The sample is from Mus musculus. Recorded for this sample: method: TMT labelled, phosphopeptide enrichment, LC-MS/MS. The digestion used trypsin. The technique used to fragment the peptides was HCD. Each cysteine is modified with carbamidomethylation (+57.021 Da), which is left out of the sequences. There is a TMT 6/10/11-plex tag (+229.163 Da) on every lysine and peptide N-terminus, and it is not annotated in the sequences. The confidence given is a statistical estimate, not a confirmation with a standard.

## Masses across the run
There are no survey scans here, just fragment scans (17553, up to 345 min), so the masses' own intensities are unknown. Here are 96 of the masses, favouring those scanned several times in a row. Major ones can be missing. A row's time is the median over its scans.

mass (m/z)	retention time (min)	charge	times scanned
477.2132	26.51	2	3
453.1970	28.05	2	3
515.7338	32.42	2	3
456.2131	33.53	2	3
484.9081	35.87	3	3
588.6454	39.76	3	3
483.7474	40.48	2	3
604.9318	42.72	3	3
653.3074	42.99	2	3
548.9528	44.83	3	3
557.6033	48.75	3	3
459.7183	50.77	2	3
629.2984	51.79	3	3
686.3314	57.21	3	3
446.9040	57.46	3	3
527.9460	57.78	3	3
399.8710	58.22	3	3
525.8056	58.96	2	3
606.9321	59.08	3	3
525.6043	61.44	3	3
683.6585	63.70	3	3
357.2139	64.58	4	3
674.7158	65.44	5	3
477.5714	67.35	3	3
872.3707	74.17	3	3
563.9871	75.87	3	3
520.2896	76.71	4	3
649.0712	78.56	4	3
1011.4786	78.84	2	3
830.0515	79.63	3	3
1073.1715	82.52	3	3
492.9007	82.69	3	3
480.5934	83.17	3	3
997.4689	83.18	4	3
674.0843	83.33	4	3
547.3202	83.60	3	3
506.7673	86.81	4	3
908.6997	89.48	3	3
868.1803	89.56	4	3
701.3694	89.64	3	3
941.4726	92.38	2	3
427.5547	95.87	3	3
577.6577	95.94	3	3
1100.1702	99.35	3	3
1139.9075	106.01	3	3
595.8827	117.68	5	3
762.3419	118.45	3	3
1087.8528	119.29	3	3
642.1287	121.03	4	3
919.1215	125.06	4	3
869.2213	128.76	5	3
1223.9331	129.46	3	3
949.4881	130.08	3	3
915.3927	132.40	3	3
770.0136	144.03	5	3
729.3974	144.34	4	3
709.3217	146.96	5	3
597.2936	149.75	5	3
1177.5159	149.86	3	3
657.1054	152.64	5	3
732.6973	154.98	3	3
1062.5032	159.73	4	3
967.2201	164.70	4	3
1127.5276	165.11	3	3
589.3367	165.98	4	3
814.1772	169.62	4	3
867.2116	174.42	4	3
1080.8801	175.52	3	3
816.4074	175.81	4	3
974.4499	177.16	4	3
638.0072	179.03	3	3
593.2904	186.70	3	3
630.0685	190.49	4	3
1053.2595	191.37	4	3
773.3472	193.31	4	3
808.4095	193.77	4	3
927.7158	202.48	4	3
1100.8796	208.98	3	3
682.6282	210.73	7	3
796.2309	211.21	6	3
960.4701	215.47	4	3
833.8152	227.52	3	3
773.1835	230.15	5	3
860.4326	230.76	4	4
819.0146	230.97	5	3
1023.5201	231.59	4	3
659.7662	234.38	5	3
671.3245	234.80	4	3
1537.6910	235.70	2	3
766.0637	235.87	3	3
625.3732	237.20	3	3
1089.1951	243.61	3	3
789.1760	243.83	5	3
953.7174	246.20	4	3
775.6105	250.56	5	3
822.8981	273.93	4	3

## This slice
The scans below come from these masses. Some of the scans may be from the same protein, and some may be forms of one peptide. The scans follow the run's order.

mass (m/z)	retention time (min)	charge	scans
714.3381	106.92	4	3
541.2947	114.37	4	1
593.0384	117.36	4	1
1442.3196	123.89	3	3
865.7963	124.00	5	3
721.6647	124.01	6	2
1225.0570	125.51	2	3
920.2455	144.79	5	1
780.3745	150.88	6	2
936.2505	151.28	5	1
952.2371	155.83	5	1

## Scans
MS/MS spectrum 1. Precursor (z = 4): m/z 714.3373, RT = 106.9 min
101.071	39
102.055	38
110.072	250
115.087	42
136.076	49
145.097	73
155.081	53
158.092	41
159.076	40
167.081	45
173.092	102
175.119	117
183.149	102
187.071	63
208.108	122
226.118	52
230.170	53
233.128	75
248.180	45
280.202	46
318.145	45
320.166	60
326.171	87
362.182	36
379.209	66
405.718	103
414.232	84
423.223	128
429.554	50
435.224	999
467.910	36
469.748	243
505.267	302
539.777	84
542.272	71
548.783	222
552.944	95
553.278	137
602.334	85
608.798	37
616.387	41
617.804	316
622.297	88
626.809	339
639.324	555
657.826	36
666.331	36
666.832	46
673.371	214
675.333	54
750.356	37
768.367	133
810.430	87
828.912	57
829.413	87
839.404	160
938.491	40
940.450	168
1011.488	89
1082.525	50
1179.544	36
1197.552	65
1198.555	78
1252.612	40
Top candidate: ETAAAHQASSS(ph)PPIDAATAEPYGFR
Posterior probability: 60%
Competing matches: ETAAAHQAS(ph)SSPPIDAATAEPYGFR 20%; ETAAAHQASS(ph)SPPIDAATAEPYGFR 20%
Fragment annotation for the leading candidate: [(101.07, "immonium Q"), (102.06, "immonium E"), (110.07, "immonium H"), (136.08, "immonium Y"), (145.10, "int. TA-CO"), (155.08, "int. TA-H2O"), (158.09, "y1-NH3"), (159.08, "int. AS"), (173.09, "int. TA"), (175.12, "y1"), (187.07, "int. DA"), (230.17, "tag ion"), (318.15, "int. PYG"), (320.17, "y5^2"), (326.17, "int. PID"), (362.18, "y3-NH3"), (379.21, "y3"), (405.72, "b6^2"), (423.22, "int. PPID"), (469.75, "b7^2"), (505.27, "b8^2"), (539.78, "b9-H2O^2"), (542.27, "y4"), (548.78, "b9^2"), (602.33, "b4"), (622.30, "y5-NH3"), (626.81, "b11-H3PO4^2"), (639.32, "y5"), (673.37, "b5"), (675.33, "b12-H3PO4^2"), (750.36, "y6-H2O"), (768.37, "y6"), (810.43, "b6"), (839.40, "y7"), (938.49, "b7"), (940.45, "y8"), (1011.49, "y9"), (1082.53, "y10"), (1179.54, "y11-H2O"), (1197.55, "y11"), (1198.56, "y11+i"), (1252.61, "b11-H3PO4")]

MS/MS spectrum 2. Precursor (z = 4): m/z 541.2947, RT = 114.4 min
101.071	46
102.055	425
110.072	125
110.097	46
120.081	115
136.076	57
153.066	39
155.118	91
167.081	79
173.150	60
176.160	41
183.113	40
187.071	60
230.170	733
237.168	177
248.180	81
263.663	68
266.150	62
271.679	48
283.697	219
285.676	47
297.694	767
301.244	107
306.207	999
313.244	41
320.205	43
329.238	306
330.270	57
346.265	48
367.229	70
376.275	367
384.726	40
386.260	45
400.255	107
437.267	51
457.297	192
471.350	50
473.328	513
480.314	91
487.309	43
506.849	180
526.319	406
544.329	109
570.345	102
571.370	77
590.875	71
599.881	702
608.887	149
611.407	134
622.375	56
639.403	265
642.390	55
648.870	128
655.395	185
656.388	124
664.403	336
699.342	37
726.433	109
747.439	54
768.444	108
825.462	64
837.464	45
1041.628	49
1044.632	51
Top candidate: VQS(ph)LEGEKLS(ph)PK
Posterior probability: 99%
Fragment annotation: [(101.07, "immonium Q"), (102.06, "immonium E"), (187.07, "int. EG"), (230.17, "tag ion"), (237.17, "y2^2"), (271.68, "y3-H3PO4^2"), (301.24, "a1"), (329.24, "b1"), (376.28, "y1"), (457.30, "b2"), (471.35, "int. KL"), (473.33, "y2"), (487.31, "int. EK"), (506.85, "y5-H3PO4^2"), (526.32, "b3-H3PO4"), (544.33, "int. GEK"), (571.37, "y6-H3PO4^2"), (599.88, "y7-H3PO4^2"), (639.40, "b4-H3PO4"), (648.87, "y7^2"), (656.39, "b8-H3PO4^2"), (664.40, "y8-H3PO4^2"), (768.44, "b5-H3PO4"), (825.46, "b6-H3PO4")]

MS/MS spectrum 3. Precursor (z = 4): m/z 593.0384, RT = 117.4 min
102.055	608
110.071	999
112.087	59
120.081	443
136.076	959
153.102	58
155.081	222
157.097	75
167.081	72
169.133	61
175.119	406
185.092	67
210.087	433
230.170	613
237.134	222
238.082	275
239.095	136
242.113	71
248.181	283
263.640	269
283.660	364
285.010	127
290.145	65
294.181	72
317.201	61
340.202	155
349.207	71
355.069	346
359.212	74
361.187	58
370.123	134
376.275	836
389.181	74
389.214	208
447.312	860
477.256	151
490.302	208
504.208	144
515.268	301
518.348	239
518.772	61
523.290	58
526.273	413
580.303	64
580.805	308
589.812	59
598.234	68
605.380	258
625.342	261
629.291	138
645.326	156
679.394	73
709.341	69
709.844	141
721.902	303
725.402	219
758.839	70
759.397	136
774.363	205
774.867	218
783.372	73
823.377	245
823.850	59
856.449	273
Top candidate: ESS(ph)PLYSPGFSDSTSAAK
Posterior probability: 70%
Competing matches: ES(ph)SPLYSPGFSDSTSAAK 20%
Fragment annotation for the leading candidate: [(102.06, "immonium E"), (120.08, "immonium F"), (136.08, "immonium Y"), (230.17, "tag ion"), (242.11, "int. SPG"), (359.21, "b1"), (376.28, "y1"), (389.18, "int. SPGF"), (447.31, "y2"), (504.21, "int. PGFSD"), (515.27, "b3-H3PO4"), (518.35, "y3"), (605.38, "y4"), (725.40, "b5-H3PO4"), (823.38, "b5")]

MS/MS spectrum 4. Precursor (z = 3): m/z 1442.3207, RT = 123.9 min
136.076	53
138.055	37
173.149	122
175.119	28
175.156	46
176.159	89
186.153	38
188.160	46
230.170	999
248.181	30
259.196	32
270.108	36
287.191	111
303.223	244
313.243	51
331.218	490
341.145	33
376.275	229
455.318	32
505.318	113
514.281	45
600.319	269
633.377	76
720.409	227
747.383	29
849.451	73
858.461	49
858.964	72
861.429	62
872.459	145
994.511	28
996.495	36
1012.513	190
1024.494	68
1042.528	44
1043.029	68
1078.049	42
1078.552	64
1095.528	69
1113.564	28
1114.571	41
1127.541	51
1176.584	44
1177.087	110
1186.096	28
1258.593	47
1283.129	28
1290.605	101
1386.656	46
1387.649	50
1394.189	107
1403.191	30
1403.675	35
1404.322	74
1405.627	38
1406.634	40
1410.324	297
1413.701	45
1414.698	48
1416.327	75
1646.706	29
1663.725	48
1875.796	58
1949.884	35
Top candidate: TPGDFNYAYQKPENAAGS(ph)PDEEDYDYESQEK
Posterior probability: 99%
Fragment annotation: [(136.08, "immonium Y"), (230.17, "tag ion"), (270.11, "int. PGD"), (303.22, "a1"), (331.22, "b1"), (341.15, "int. PEN"), (376.28, "y1"), (455.32, "int. KP"), (505.32, "y2"), (600.32, "b4"), (633.38, "y3"), (720.41, "y4"), (747.38, "b5"), (849.45, "y5"), (861.43, "b6"), (872.46, "b11^2"), (994.51, "y6-H2O"), (996.50, "a7"), (1012.51, "y6"), (1024.49, "b7"), (1042.53, "b14^2"), (1043.03, "b14^2+i"), (1078.05, "b15^2"), (1078.55, "b15^2+i"), (1095.53, "b8"), (1113.56, "b16^2"), (1127.54, "y7"), (1176.58, "b18-H3PO4^2"), (1177.09, "b18-H3PO4^2+i"), (1258.59, "b9"), (1290.61, "y8"), (1386.66, "b10"), (1387.65, "b10+i"), (1405.63, "y9"), (1406.63, "y9+i"), (1663.73, "y11"), (1875.80, "y13")]

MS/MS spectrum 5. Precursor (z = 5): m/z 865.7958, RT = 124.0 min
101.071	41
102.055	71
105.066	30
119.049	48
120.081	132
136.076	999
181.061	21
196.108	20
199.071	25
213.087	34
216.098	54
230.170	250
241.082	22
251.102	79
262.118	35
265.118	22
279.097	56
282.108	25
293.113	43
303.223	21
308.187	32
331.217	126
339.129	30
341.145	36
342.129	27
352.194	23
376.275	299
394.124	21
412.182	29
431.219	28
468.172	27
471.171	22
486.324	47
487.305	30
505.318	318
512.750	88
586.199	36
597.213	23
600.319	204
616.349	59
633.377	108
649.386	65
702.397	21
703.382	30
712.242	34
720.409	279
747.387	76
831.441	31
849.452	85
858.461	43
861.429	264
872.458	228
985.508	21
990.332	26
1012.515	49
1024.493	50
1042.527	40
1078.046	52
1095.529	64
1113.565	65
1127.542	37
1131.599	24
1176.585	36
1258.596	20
Same neutral mass as scan 4, at another charge and at about the same time. Recurring here: scan 4's b16^2, y1, y2, y3, y4, y5, y6 and y7.
Top candidate: TPGDFNYAYQKPENAAGS(ph)PDEEDYDYESQEK
Posterior probability: 95%
Fragment annotation: [(101.07, "immonium Q"), (102.06, "immonium E"), (120.08, "immonium F"), (136.08, "immonium Y"), (213.09, "int. PD"), (216.10, "int. SQ"), (230.17, "tag ion"), (251.10, "int. DY-CO"), (262.12, "int. FN"), (265.12, "int. YE-CO"), (279.10, "int. DY"), (293.11, "int. YE"), (303.22, "a1"), (308.19, "y3-H2O^2"), (331.22, "b1"), (341.15, "int. PEN"), (342.13, "int. PDE"), (352.19, "y4-NH3^2"), (376.28, "y1"), (394.12, "int. DYD"), (412.18, "int. PENA"), (471.17, "int. PDEE"), (486.32, "int. QK"), (487.31, "y2-H2O"), (505.32, "y2"), (586.20, "int. PDEED"), (600.32, "b4"), (616.35, "y3-NH3"), (633.38, "y3"), (649.39, "int. YQK"), (702.40, "y4-H2O"), (703.38, "y4-NH3"), (720.41, "y4"), (747.39, "b5"), (831.44, "y5-H2O"), (849.45, "y5"), (861.43, "b6"), (872.46, "b11^2"), (985.51, "b13^2"), (1012.52, "y6"), (1024.49, "b7"), (1042.53, "b14^2"), (1078.05, "b15^2"), (1095.53, "b8"), (1113.57, "b16^2"), (1127.54, "y7"), (1176.59, "b18-H3PO4^2"), (1258.60, "b9")]

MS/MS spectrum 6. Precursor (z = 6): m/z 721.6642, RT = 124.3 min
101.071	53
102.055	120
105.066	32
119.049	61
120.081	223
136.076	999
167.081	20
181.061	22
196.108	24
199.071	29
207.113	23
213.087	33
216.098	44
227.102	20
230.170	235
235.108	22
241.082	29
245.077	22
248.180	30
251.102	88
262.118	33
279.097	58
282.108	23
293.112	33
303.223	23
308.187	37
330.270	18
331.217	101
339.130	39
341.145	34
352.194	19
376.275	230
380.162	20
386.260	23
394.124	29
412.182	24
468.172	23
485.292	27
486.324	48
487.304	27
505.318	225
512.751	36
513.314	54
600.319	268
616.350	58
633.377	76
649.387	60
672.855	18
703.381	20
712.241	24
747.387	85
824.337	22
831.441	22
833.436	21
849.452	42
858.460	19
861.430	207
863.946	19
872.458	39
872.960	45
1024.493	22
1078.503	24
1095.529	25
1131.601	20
The same neutral mass as scan 5, at another charge and at about the same time. The peaks in common include that scan's b6, b7, b8, b11^2, y1, y2, y3 and y5.
Top candidate: TPGDFNYAYQKPENAAGS(ph)PDEEDYDYESQEK
Posterior probability: 65%
Competing matches: TPGDFNYAYQKPENAAGSPDEEDY(ph)DYESQEK 10%; TPGDFNYAYQKPENAAGSPDEEDYDY(ph)ESQEK 10%
Fragment annotation for the leading candidate: [(101.07, "immonium Q"), (102.06, "immonium E"), (120.08, "immonium F"), (136.08, "immonium Y"), (207.11, "int. YA-CO"), (213.09, "int. PD"), (216.10, "int. SQ"), (227.10, "int. PE"), (230.17, "tag ion"), (235.11, "int. YA"), (245.08, "int. DE"), (251.10, "int. DY-CO"), (262.12, "int. FN"), (279.10, "int. DY"), (293.11, "int. YE"), (303.22, "a1"), (308.19, "y3-H2O^2"), (331.22, "b1"), (341.15, "int. PEN"), (352.19, "y4-NH3^2"), (376.28, "y1"), (394.12, "int. DYD"), (412.18, "int. PENA"), (485.29, "b3"), (486.32, "int. QK"), (487.30, "y2-H2O"), (505.32, "y2"), (600.32, "b4"), (616.35, "y3-NH3"), (633.38, "y3"), (649.39, "int. YQK"), (703.38, "y4-NH3"), (747.39, "b5"), (831.44, "y5-H2O"), (833.44, "a6"), (849.45, "y5"), (861.43, "b6"), (863.95, "b11-NH3^2"), (872.46, "b11^2"), (872.96, "b11^2+i"), (1024.49, "b7"), (1078.50, "b8-NH3"), (1095.53, "b8")]

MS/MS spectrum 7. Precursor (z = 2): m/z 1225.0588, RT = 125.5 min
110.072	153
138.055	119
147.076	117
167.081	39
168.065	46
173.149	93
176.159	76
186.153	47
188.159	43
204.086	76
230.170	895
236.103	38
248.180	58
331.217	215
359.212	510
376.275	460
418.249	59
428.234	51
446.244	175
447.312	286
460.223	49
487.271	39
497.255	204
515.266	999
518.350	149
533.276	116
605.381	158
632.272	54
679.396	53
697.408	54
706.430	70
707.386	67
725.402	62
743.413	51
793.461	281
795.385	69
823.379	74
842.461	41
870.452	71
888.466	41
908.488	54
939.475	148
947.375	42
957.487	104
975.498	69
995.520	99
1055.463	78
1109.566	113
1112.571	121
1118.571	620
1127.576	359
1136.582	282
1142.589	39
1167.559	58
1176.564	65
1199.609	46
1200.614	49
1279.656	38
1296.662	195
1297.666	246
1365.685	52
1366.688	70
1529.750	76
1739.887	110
Top candidate: ESS(ph)PLYS(ph)PGFSDSTSAAK
Posterior probability: 90%
Competing matches: ESSPLY(ph)S(ph)PGFSDSTSAAK 5%
Fragment annotation for the leading candidate: [(230.17, "tag ion"), (331.22, "a1"), (359.21, "b1"), (376.28, "y1"), (418.25, "a2"), (428.23, "b2-H2O"), (446.24, "b2"), (447.31, "y2"), (515.27, "b3-H3PO4"), (518.35, "y3"), (605.38, "y4"), (706.43, "y5"), (725.40, "b5-H3PO4"), (793.46, "y6"), (795.39, "a5"), (823.38, "b5"), (888.47, "b6-H3PO4"), (908.49, "y7"), (995.52, "y8"), (1055.46, "b7-H3PO4"), (1142.59, "y9"), (1199.61, "y10"), (1200.61, "y10+i"), (1296.66, "y11"), (1297.67, "y11+i"), (1365.69, "y12-H3PO4"), (1366.69, "y12-H3PO4+i")]

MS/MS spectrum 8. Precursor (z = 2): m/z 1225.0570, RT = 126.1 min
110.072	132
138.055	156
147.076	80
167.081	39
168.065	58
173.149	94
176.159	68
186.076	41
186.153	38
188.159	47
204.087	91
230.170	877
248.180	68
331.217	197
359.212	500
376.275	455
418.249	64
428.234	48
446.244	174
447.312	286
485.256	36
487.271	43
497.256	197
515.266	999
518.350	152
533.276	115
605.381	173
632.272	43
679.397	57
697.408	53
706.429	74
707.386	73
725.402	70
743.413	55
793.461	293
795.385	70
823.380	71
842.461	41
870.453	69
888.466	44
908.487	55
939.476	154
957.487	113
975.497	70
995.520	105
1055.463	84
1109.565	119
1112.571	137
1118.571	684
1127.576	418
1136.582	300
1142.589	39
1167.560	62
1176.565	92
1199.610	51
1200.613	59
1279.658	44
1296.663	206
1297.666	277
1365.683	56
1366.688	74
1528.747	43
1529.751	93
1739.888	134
Same precursor as scan 7. The peaks in common include scan 7's y4, y5, y6, y7, y8, y9, y10 and y11.
Top candidate: ESS(ph)PLYS(ph)PGFSDSTSAAK
Posterior probability: 98%
Fragment annotation: [(230.17, "tag ion"), (331.22, "a1"), (359.21, "b1"), (376.28, "y1"), (418.25, "a2"), (428.23, "b2-H2O"), (446.24, "b2"), (447.31, "y2"), (515.27, "b3-H3PO4"), (518.35, "y3"), (605.38, "y4"), (706.43, "y5"), (725.40, "b5-H3PO4"), (793.46, "y6"), (795.39, "a5"), (823.38, "b5"), (888.47, "b6-H3PO4"), (908.49, "y7"), (995.52, "y8"), (1055.46, "b7-H3PO4"), (1142.59, "y9"), (1199.61, "y10"), (1200.61, "y10+i"), (1296.66, "y11"), (1297.67, "y11+i"), (1365.68, "y12-H3PO4"), (1366.69, "y12-H3PO4+i"), (1528.75, "y13-H3PO4")]

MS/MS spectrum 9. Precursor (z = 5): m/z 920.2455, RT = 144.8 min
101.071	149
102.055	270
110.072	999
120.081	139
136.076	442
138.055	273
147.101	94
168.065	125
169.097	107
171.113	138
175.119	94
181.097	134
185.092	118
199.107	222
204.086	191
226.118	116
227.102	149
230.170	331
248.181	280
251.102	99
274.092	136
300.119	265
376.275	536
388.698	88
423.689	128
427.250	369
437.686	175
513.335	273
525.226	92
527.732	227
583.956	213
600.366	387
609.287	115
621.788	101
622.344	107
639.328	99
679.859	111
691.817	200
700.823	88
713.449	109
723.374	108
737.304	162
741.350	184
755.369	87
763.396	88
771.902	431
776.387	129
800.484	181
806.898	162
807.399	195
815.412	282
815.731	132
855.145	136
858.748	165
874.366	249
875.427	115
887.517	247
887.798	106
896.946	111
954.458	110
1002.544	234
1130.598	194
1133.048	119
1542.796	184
Top candidate: QS(ph)PDHPTLGASVLHITENGPTEVDYSPSDIQDSSLSHK
Posterior probability: 99%
Fragment annotation: [(101.07, "immonium Q"), (102.06, "immonium E"), (110.07, "immonium H"), (136.08, "immonium Y"), (171.11, "int. LG"), (181.10, "int. PT-H2O"), (185.09, "int. SP"), (199.11, "int. PT"), (230.17, "tag ion"), (251.10, "int. YS"), (300.12, "int. PSD"), (376.28, "y1"), (388.70, "b5-H3PO4^2"), (427.25, "b2-H3PO4"), (437.69, "b5^2"), (513.34, "y2"), (525.23, "b2"), (527.73, "b7-H2O^2"), (583.96, "b14^3"), (600.37, "y3"), (621.79, "b9^2"), (622.34, "y9^2"), (639.33, "b4-H3PO4"), (679.86, "y10^2"), (691.82, "b11-H2O^2"), (700.82, "b11^2"), (713.45, "y4"), (723.37, "y11^2"), (737.30, "b4"), (741.35, "b12-H2O^2"), (755.37, "b19^3"), (771.90, "y12^2"), (776.39, "b5-H3PO4"), (800.48, "y5"), (806.90, "b13^2"), (807.40, "b13^2+i"), (815.41, "y13^2"), (874.37, "b5"), (875.43, "b14^2"), (887.52, "y6"), (896.95, "y14^2"), (954.46, "y15^2"), (1002.54, "y7"), (1130.60, "y8"), (1542.80, "y12")]

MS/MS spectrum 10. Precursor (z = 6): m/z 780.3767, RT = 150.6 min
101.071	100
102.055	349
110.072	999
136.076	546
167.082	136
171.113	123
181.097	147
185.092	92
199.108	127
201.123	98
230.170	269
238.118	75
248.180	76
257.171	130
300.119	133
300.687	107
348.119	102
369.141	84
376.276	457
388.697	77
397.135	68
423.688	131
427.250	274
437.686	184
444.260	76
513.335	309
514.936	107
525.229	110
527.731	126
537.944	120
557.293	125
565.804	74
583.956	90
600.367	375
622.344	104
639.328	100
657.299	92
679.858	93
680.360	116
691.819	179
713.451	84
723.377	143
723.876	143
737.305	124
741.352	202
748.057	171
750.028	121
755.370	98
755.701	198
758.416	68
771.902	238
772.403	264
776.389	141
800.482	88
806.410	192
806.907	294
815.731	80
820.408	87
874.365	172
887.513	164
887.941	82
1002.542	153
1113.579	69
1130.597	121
Relative to scan 9, the neutral mass is about 80.03 Da heavier. Shared peaks include that scan's y5, y6, y7, y8, y9^2, y10^2, y11^2 and y12^2.
Top candidate: QS(ph)PDHPT(ph)LGASVLHITENGPTEVDYSPSDIQDSSLSHK
Posterior probability: 60%
Competing matches: QS(ph)PDHPTLGAS(ph)VLHITENGPTEVDYSPSDIQDSSLSHK 15%; QS(ph)PDHPTLGASVLHITENGPTEVDYS(ph)PSDIQDSSLSHK 10%
Fragment annotation for the leading candidate: [(101.07, "immonium Q"), (102.06, "immonium E"), (110.07, "immonium H"), (136.08, "immonium Y"), (167.08, "int. SP-H2O"), (171.11, "int. LG"), (181.10, "int. PT-H2O"), (185.09, "int. SP"), (199.11, "int. PT"), (201.12, "int. SL"), (230.17, "tag ion"), (257.17, "y2^2"), (300.12, "int. PSD"), (300.69, "y3^2"), (376.28, "y1"), (388.70, "b5-H3PO4^2"), (427.25, "b2-H3PO4"), (437.69, "b5^2"), (444.26, "y6^2"), (513.34, "y2"), (514.94, "y12^3"), (525.23, "b2"), (527.73, "b7-H3PO4^2"), (557.29, "y8-NH3^2"), (565.80, "y8^2"), (600.37, "y3"), (622.34, "y9^2"), (639.33, "b4-H3PO4"), (679.86, "y10^2"), (680.36, "y10^2+i"), (691.82, "b11-H3PO4^2"), (713.45, "y4"), (723.38, "y11^2"), (723.88, "y11^2+i"), (737.31, "b4"), (741.35, "b12-H3PO4^2"), (771.90, "y12^2"), (772.40, "y12^2+i"), (776.39, "b5-H3PO4"), (800.48, "y5"), (806.41, "y13-H2O^2"), (806.91, "y13-NH3^2"), (874.37, "b5"), (887.51, "y6"), (887.94, "y14-H2O^2"), (1002.54, "y7"), (1113.58, "y8-NH3"), (1130.60, "y8")]

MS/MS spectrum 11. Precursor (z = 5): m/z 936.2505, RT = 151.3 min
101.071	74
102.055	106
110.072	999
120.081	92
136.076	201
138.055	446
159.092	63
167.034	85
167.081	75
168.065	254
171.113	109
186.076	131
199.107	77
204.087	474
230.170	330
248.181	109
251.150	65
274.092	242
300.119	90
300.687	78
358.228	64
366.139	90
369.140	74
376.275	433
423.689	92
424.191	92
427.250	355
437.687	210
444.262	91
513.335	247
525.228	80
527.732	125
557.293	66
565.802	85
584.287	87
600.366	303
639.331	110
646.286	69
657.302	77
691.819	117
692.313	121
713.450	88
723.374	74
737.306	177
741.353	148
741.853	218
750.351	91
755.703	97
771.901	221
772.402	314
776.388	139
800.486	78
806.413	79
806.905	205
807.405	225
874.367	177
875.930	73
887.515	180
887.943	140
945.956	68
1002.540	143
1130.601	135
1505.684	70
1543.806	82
Top candidate: QS(ph)PDHPTLGASVLHITENGPTEVDYS(ph)PSDIQDSSLSHK
Posterior probability: 45%
Competing matches: QS(ph)PDHPT(ph)LGASVLHITENGPTEVDYSPSDIQDSSLSHK 40%; QS(ph)PDHPTLGAS(ph)VLHITENGPTEVDYSPSDIQDSSLSHK 10%
Fragment annotation for the leading candidate: [(101.07, "immonium Q"), (102.06, "immonium E"), (110.07, "immonium H"), (136.08, "immonium Y"), (171.11, "int. LG"), (199.11, "int. PT"), (230.17, "tag ion"), (251.15, "int. LH"), (300.12, "int. PSD"), (300.69, "y3^2"), (358.23, "b1"), (376.28, "y1"), (427.25, "b2-H3PO4"), (437.69, "b5^2"), (444.26, "y6^2"), (513.34, "y2"), (525.23, "b2"), (527.73, "b7-H2O^2"), (557.29, "y8-NH3^2"), (565.80, "y8^2"), (600.37, "y3"), (639.33, "b4-H3PO4"), (657.30, "b10^2"), (691.82, "b11-H2O^2"), (692.31, "b11-NH3^2"), (713.45, "y4"), (723.37, "y11^2"), (737.31, "b4"), (741.35, "b12-H2O^2"), (741.85, "b12-H2O^2+i"), (750.35, "b12^2"), (771.90, "y12^2"), (772.40, "y12^2+i"), (776.39, "b5-H3PO4"), (800.49, "y5"), (806.41, "y13-H3PO4^2"), (806.91, "b13^2"), (807.41, "b13^2+i"), (874.37, "b5"), (887.52, "y6"), (887.94, "y14-H3PO4^2"), (1002.54, "y7"), (1130.60, "y8")]

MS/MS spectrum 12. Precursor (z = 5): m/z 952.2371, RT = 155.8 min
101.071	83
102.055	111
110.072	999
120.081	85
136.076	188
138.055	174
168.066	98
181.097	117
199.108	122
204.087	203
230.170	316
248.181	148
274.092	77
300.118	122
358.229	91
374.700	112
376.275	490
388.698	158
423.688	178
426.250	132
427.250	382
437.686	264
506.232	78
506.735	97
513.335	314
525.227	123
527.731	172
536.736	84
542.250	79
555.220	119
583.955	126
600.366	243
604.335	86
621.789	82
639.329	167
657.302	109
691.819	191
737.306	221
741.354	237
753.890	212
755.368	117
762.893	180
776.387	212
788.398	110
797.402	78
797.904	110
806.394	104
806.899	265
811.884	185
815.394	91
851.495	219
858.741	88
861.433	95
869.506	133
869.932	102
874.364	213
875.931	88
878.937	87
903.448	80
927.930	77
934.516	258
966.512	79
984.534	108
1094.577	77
Relative to scan 9, the neutral mass is about 159.96 Da heavier. The peaks in common include that scan's b2, b4, b5, b5^2, b9^2, y1, y2 and y3.
Top candidate: QS(ph)PDHPTLGAS(ph)VLHITENGPTEVDYSPSDIQDS(ph)SLSHK
Posterior probability: 55%
Competing matches: QS(ph)PDHPTLGASVLHITENGPTEVDYS(ph)PSDIQDS(ph)SLSHK 30%
Fragment annotation for the leading candidate: [(101.07, "immonium Q"), (102.06, "immonium E"), (110.07, "immonium H"), (136.08, "immonium Y"), (181.10, "int. PT-H2O"), (199.11, "int. PT"), (230.17, "tag ion"), (300.12, "int. PSD"), (358.23, "b1"), (376.28, "y1"), (388.70, "b5-H3PO4^2"), (427.25, "b2-H3PO4"), (437.69, "b5^2"), (513.34, "y2"), (525.23, "b2"), (527.73, "b7-H2O^2"), (536.74, "b7^2"), (600.37, "y3"), (621.79, "b9^2"), (639.33, "b4-H3PO4"), (657.30, "b10^2"), (691.82, "b11-H3PO4^2"), (737.31, "b4"), (741.35, "b12-H3PO4^2"), (762.89, "y12-H3PO4^2"), (776.39, "b5-H3PO4"), (811.88, "y12^2"), (869.51, "y6-H3PO4"), (874.36, "b5"), (927.93, "y14-H2O^2"), (984.53, "y7-H3PO4")]

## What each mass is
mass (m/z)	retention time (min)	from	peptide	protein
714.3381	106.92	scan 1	ETAAAHQASSS(ph)PPIDAATAEPYGFR (site uncertain)	Map1b
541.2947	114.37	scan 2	VQS(ph)LEGEKLS(ph)PK	Map1b
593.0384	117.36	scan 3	ESS(ph)PLYSPGFSDSTSAAK (site uncertain)	Map1b
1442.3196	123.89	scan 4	TPGDFNYAYQKPENAAGS(ph)PDEEDYDYESQEK	Map1b
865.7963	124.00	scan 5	TPGDFNYAYQKPENAAGS(ph)PDEEDYDYESQEK	Map1b
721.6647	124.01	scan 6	TPGDFNYAYQKPENAAGS(ph)PDEEDYDYESQEK (site uncertain)	Map1b
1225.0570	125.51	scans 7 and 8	ESS(ph)PLYS(ph)PGFSDSTSAAK	Map1b
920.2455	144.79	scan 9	QS(ph)PDHPTLGASVLHITENGPTEVDYSPSDIQDSSLSHK	Map1b
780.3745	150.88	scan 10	QS(ph)PDHPT(ph)LGASVLHITENGPTEVDYSPSDIQDSSLSHK (site uncertain)	Map1b
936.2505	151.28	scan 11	QS(ph)PDHPTLGASVLHITENGPTEVDYS(ph)PSDIQDSSLSHK (site uncertain)	Map1b
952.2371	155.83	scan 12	QS(ph)PDHPTLGAS(ph)VLHITENGPTEVDYSPSDIQDS(ph)SLSHK (site uncertain)	Map1b

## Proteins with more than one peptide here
- Scans 1, 2, 3, 4, 5, 6, 7, 8, 9, 10, 11 and 12: 5 peptides of Microtubule-associated protein 1B (Map1b, P14873). These scans cover residues 1661-1698, 1766-1777, 1787-1829 and 1860-1890 of its 2464 residues.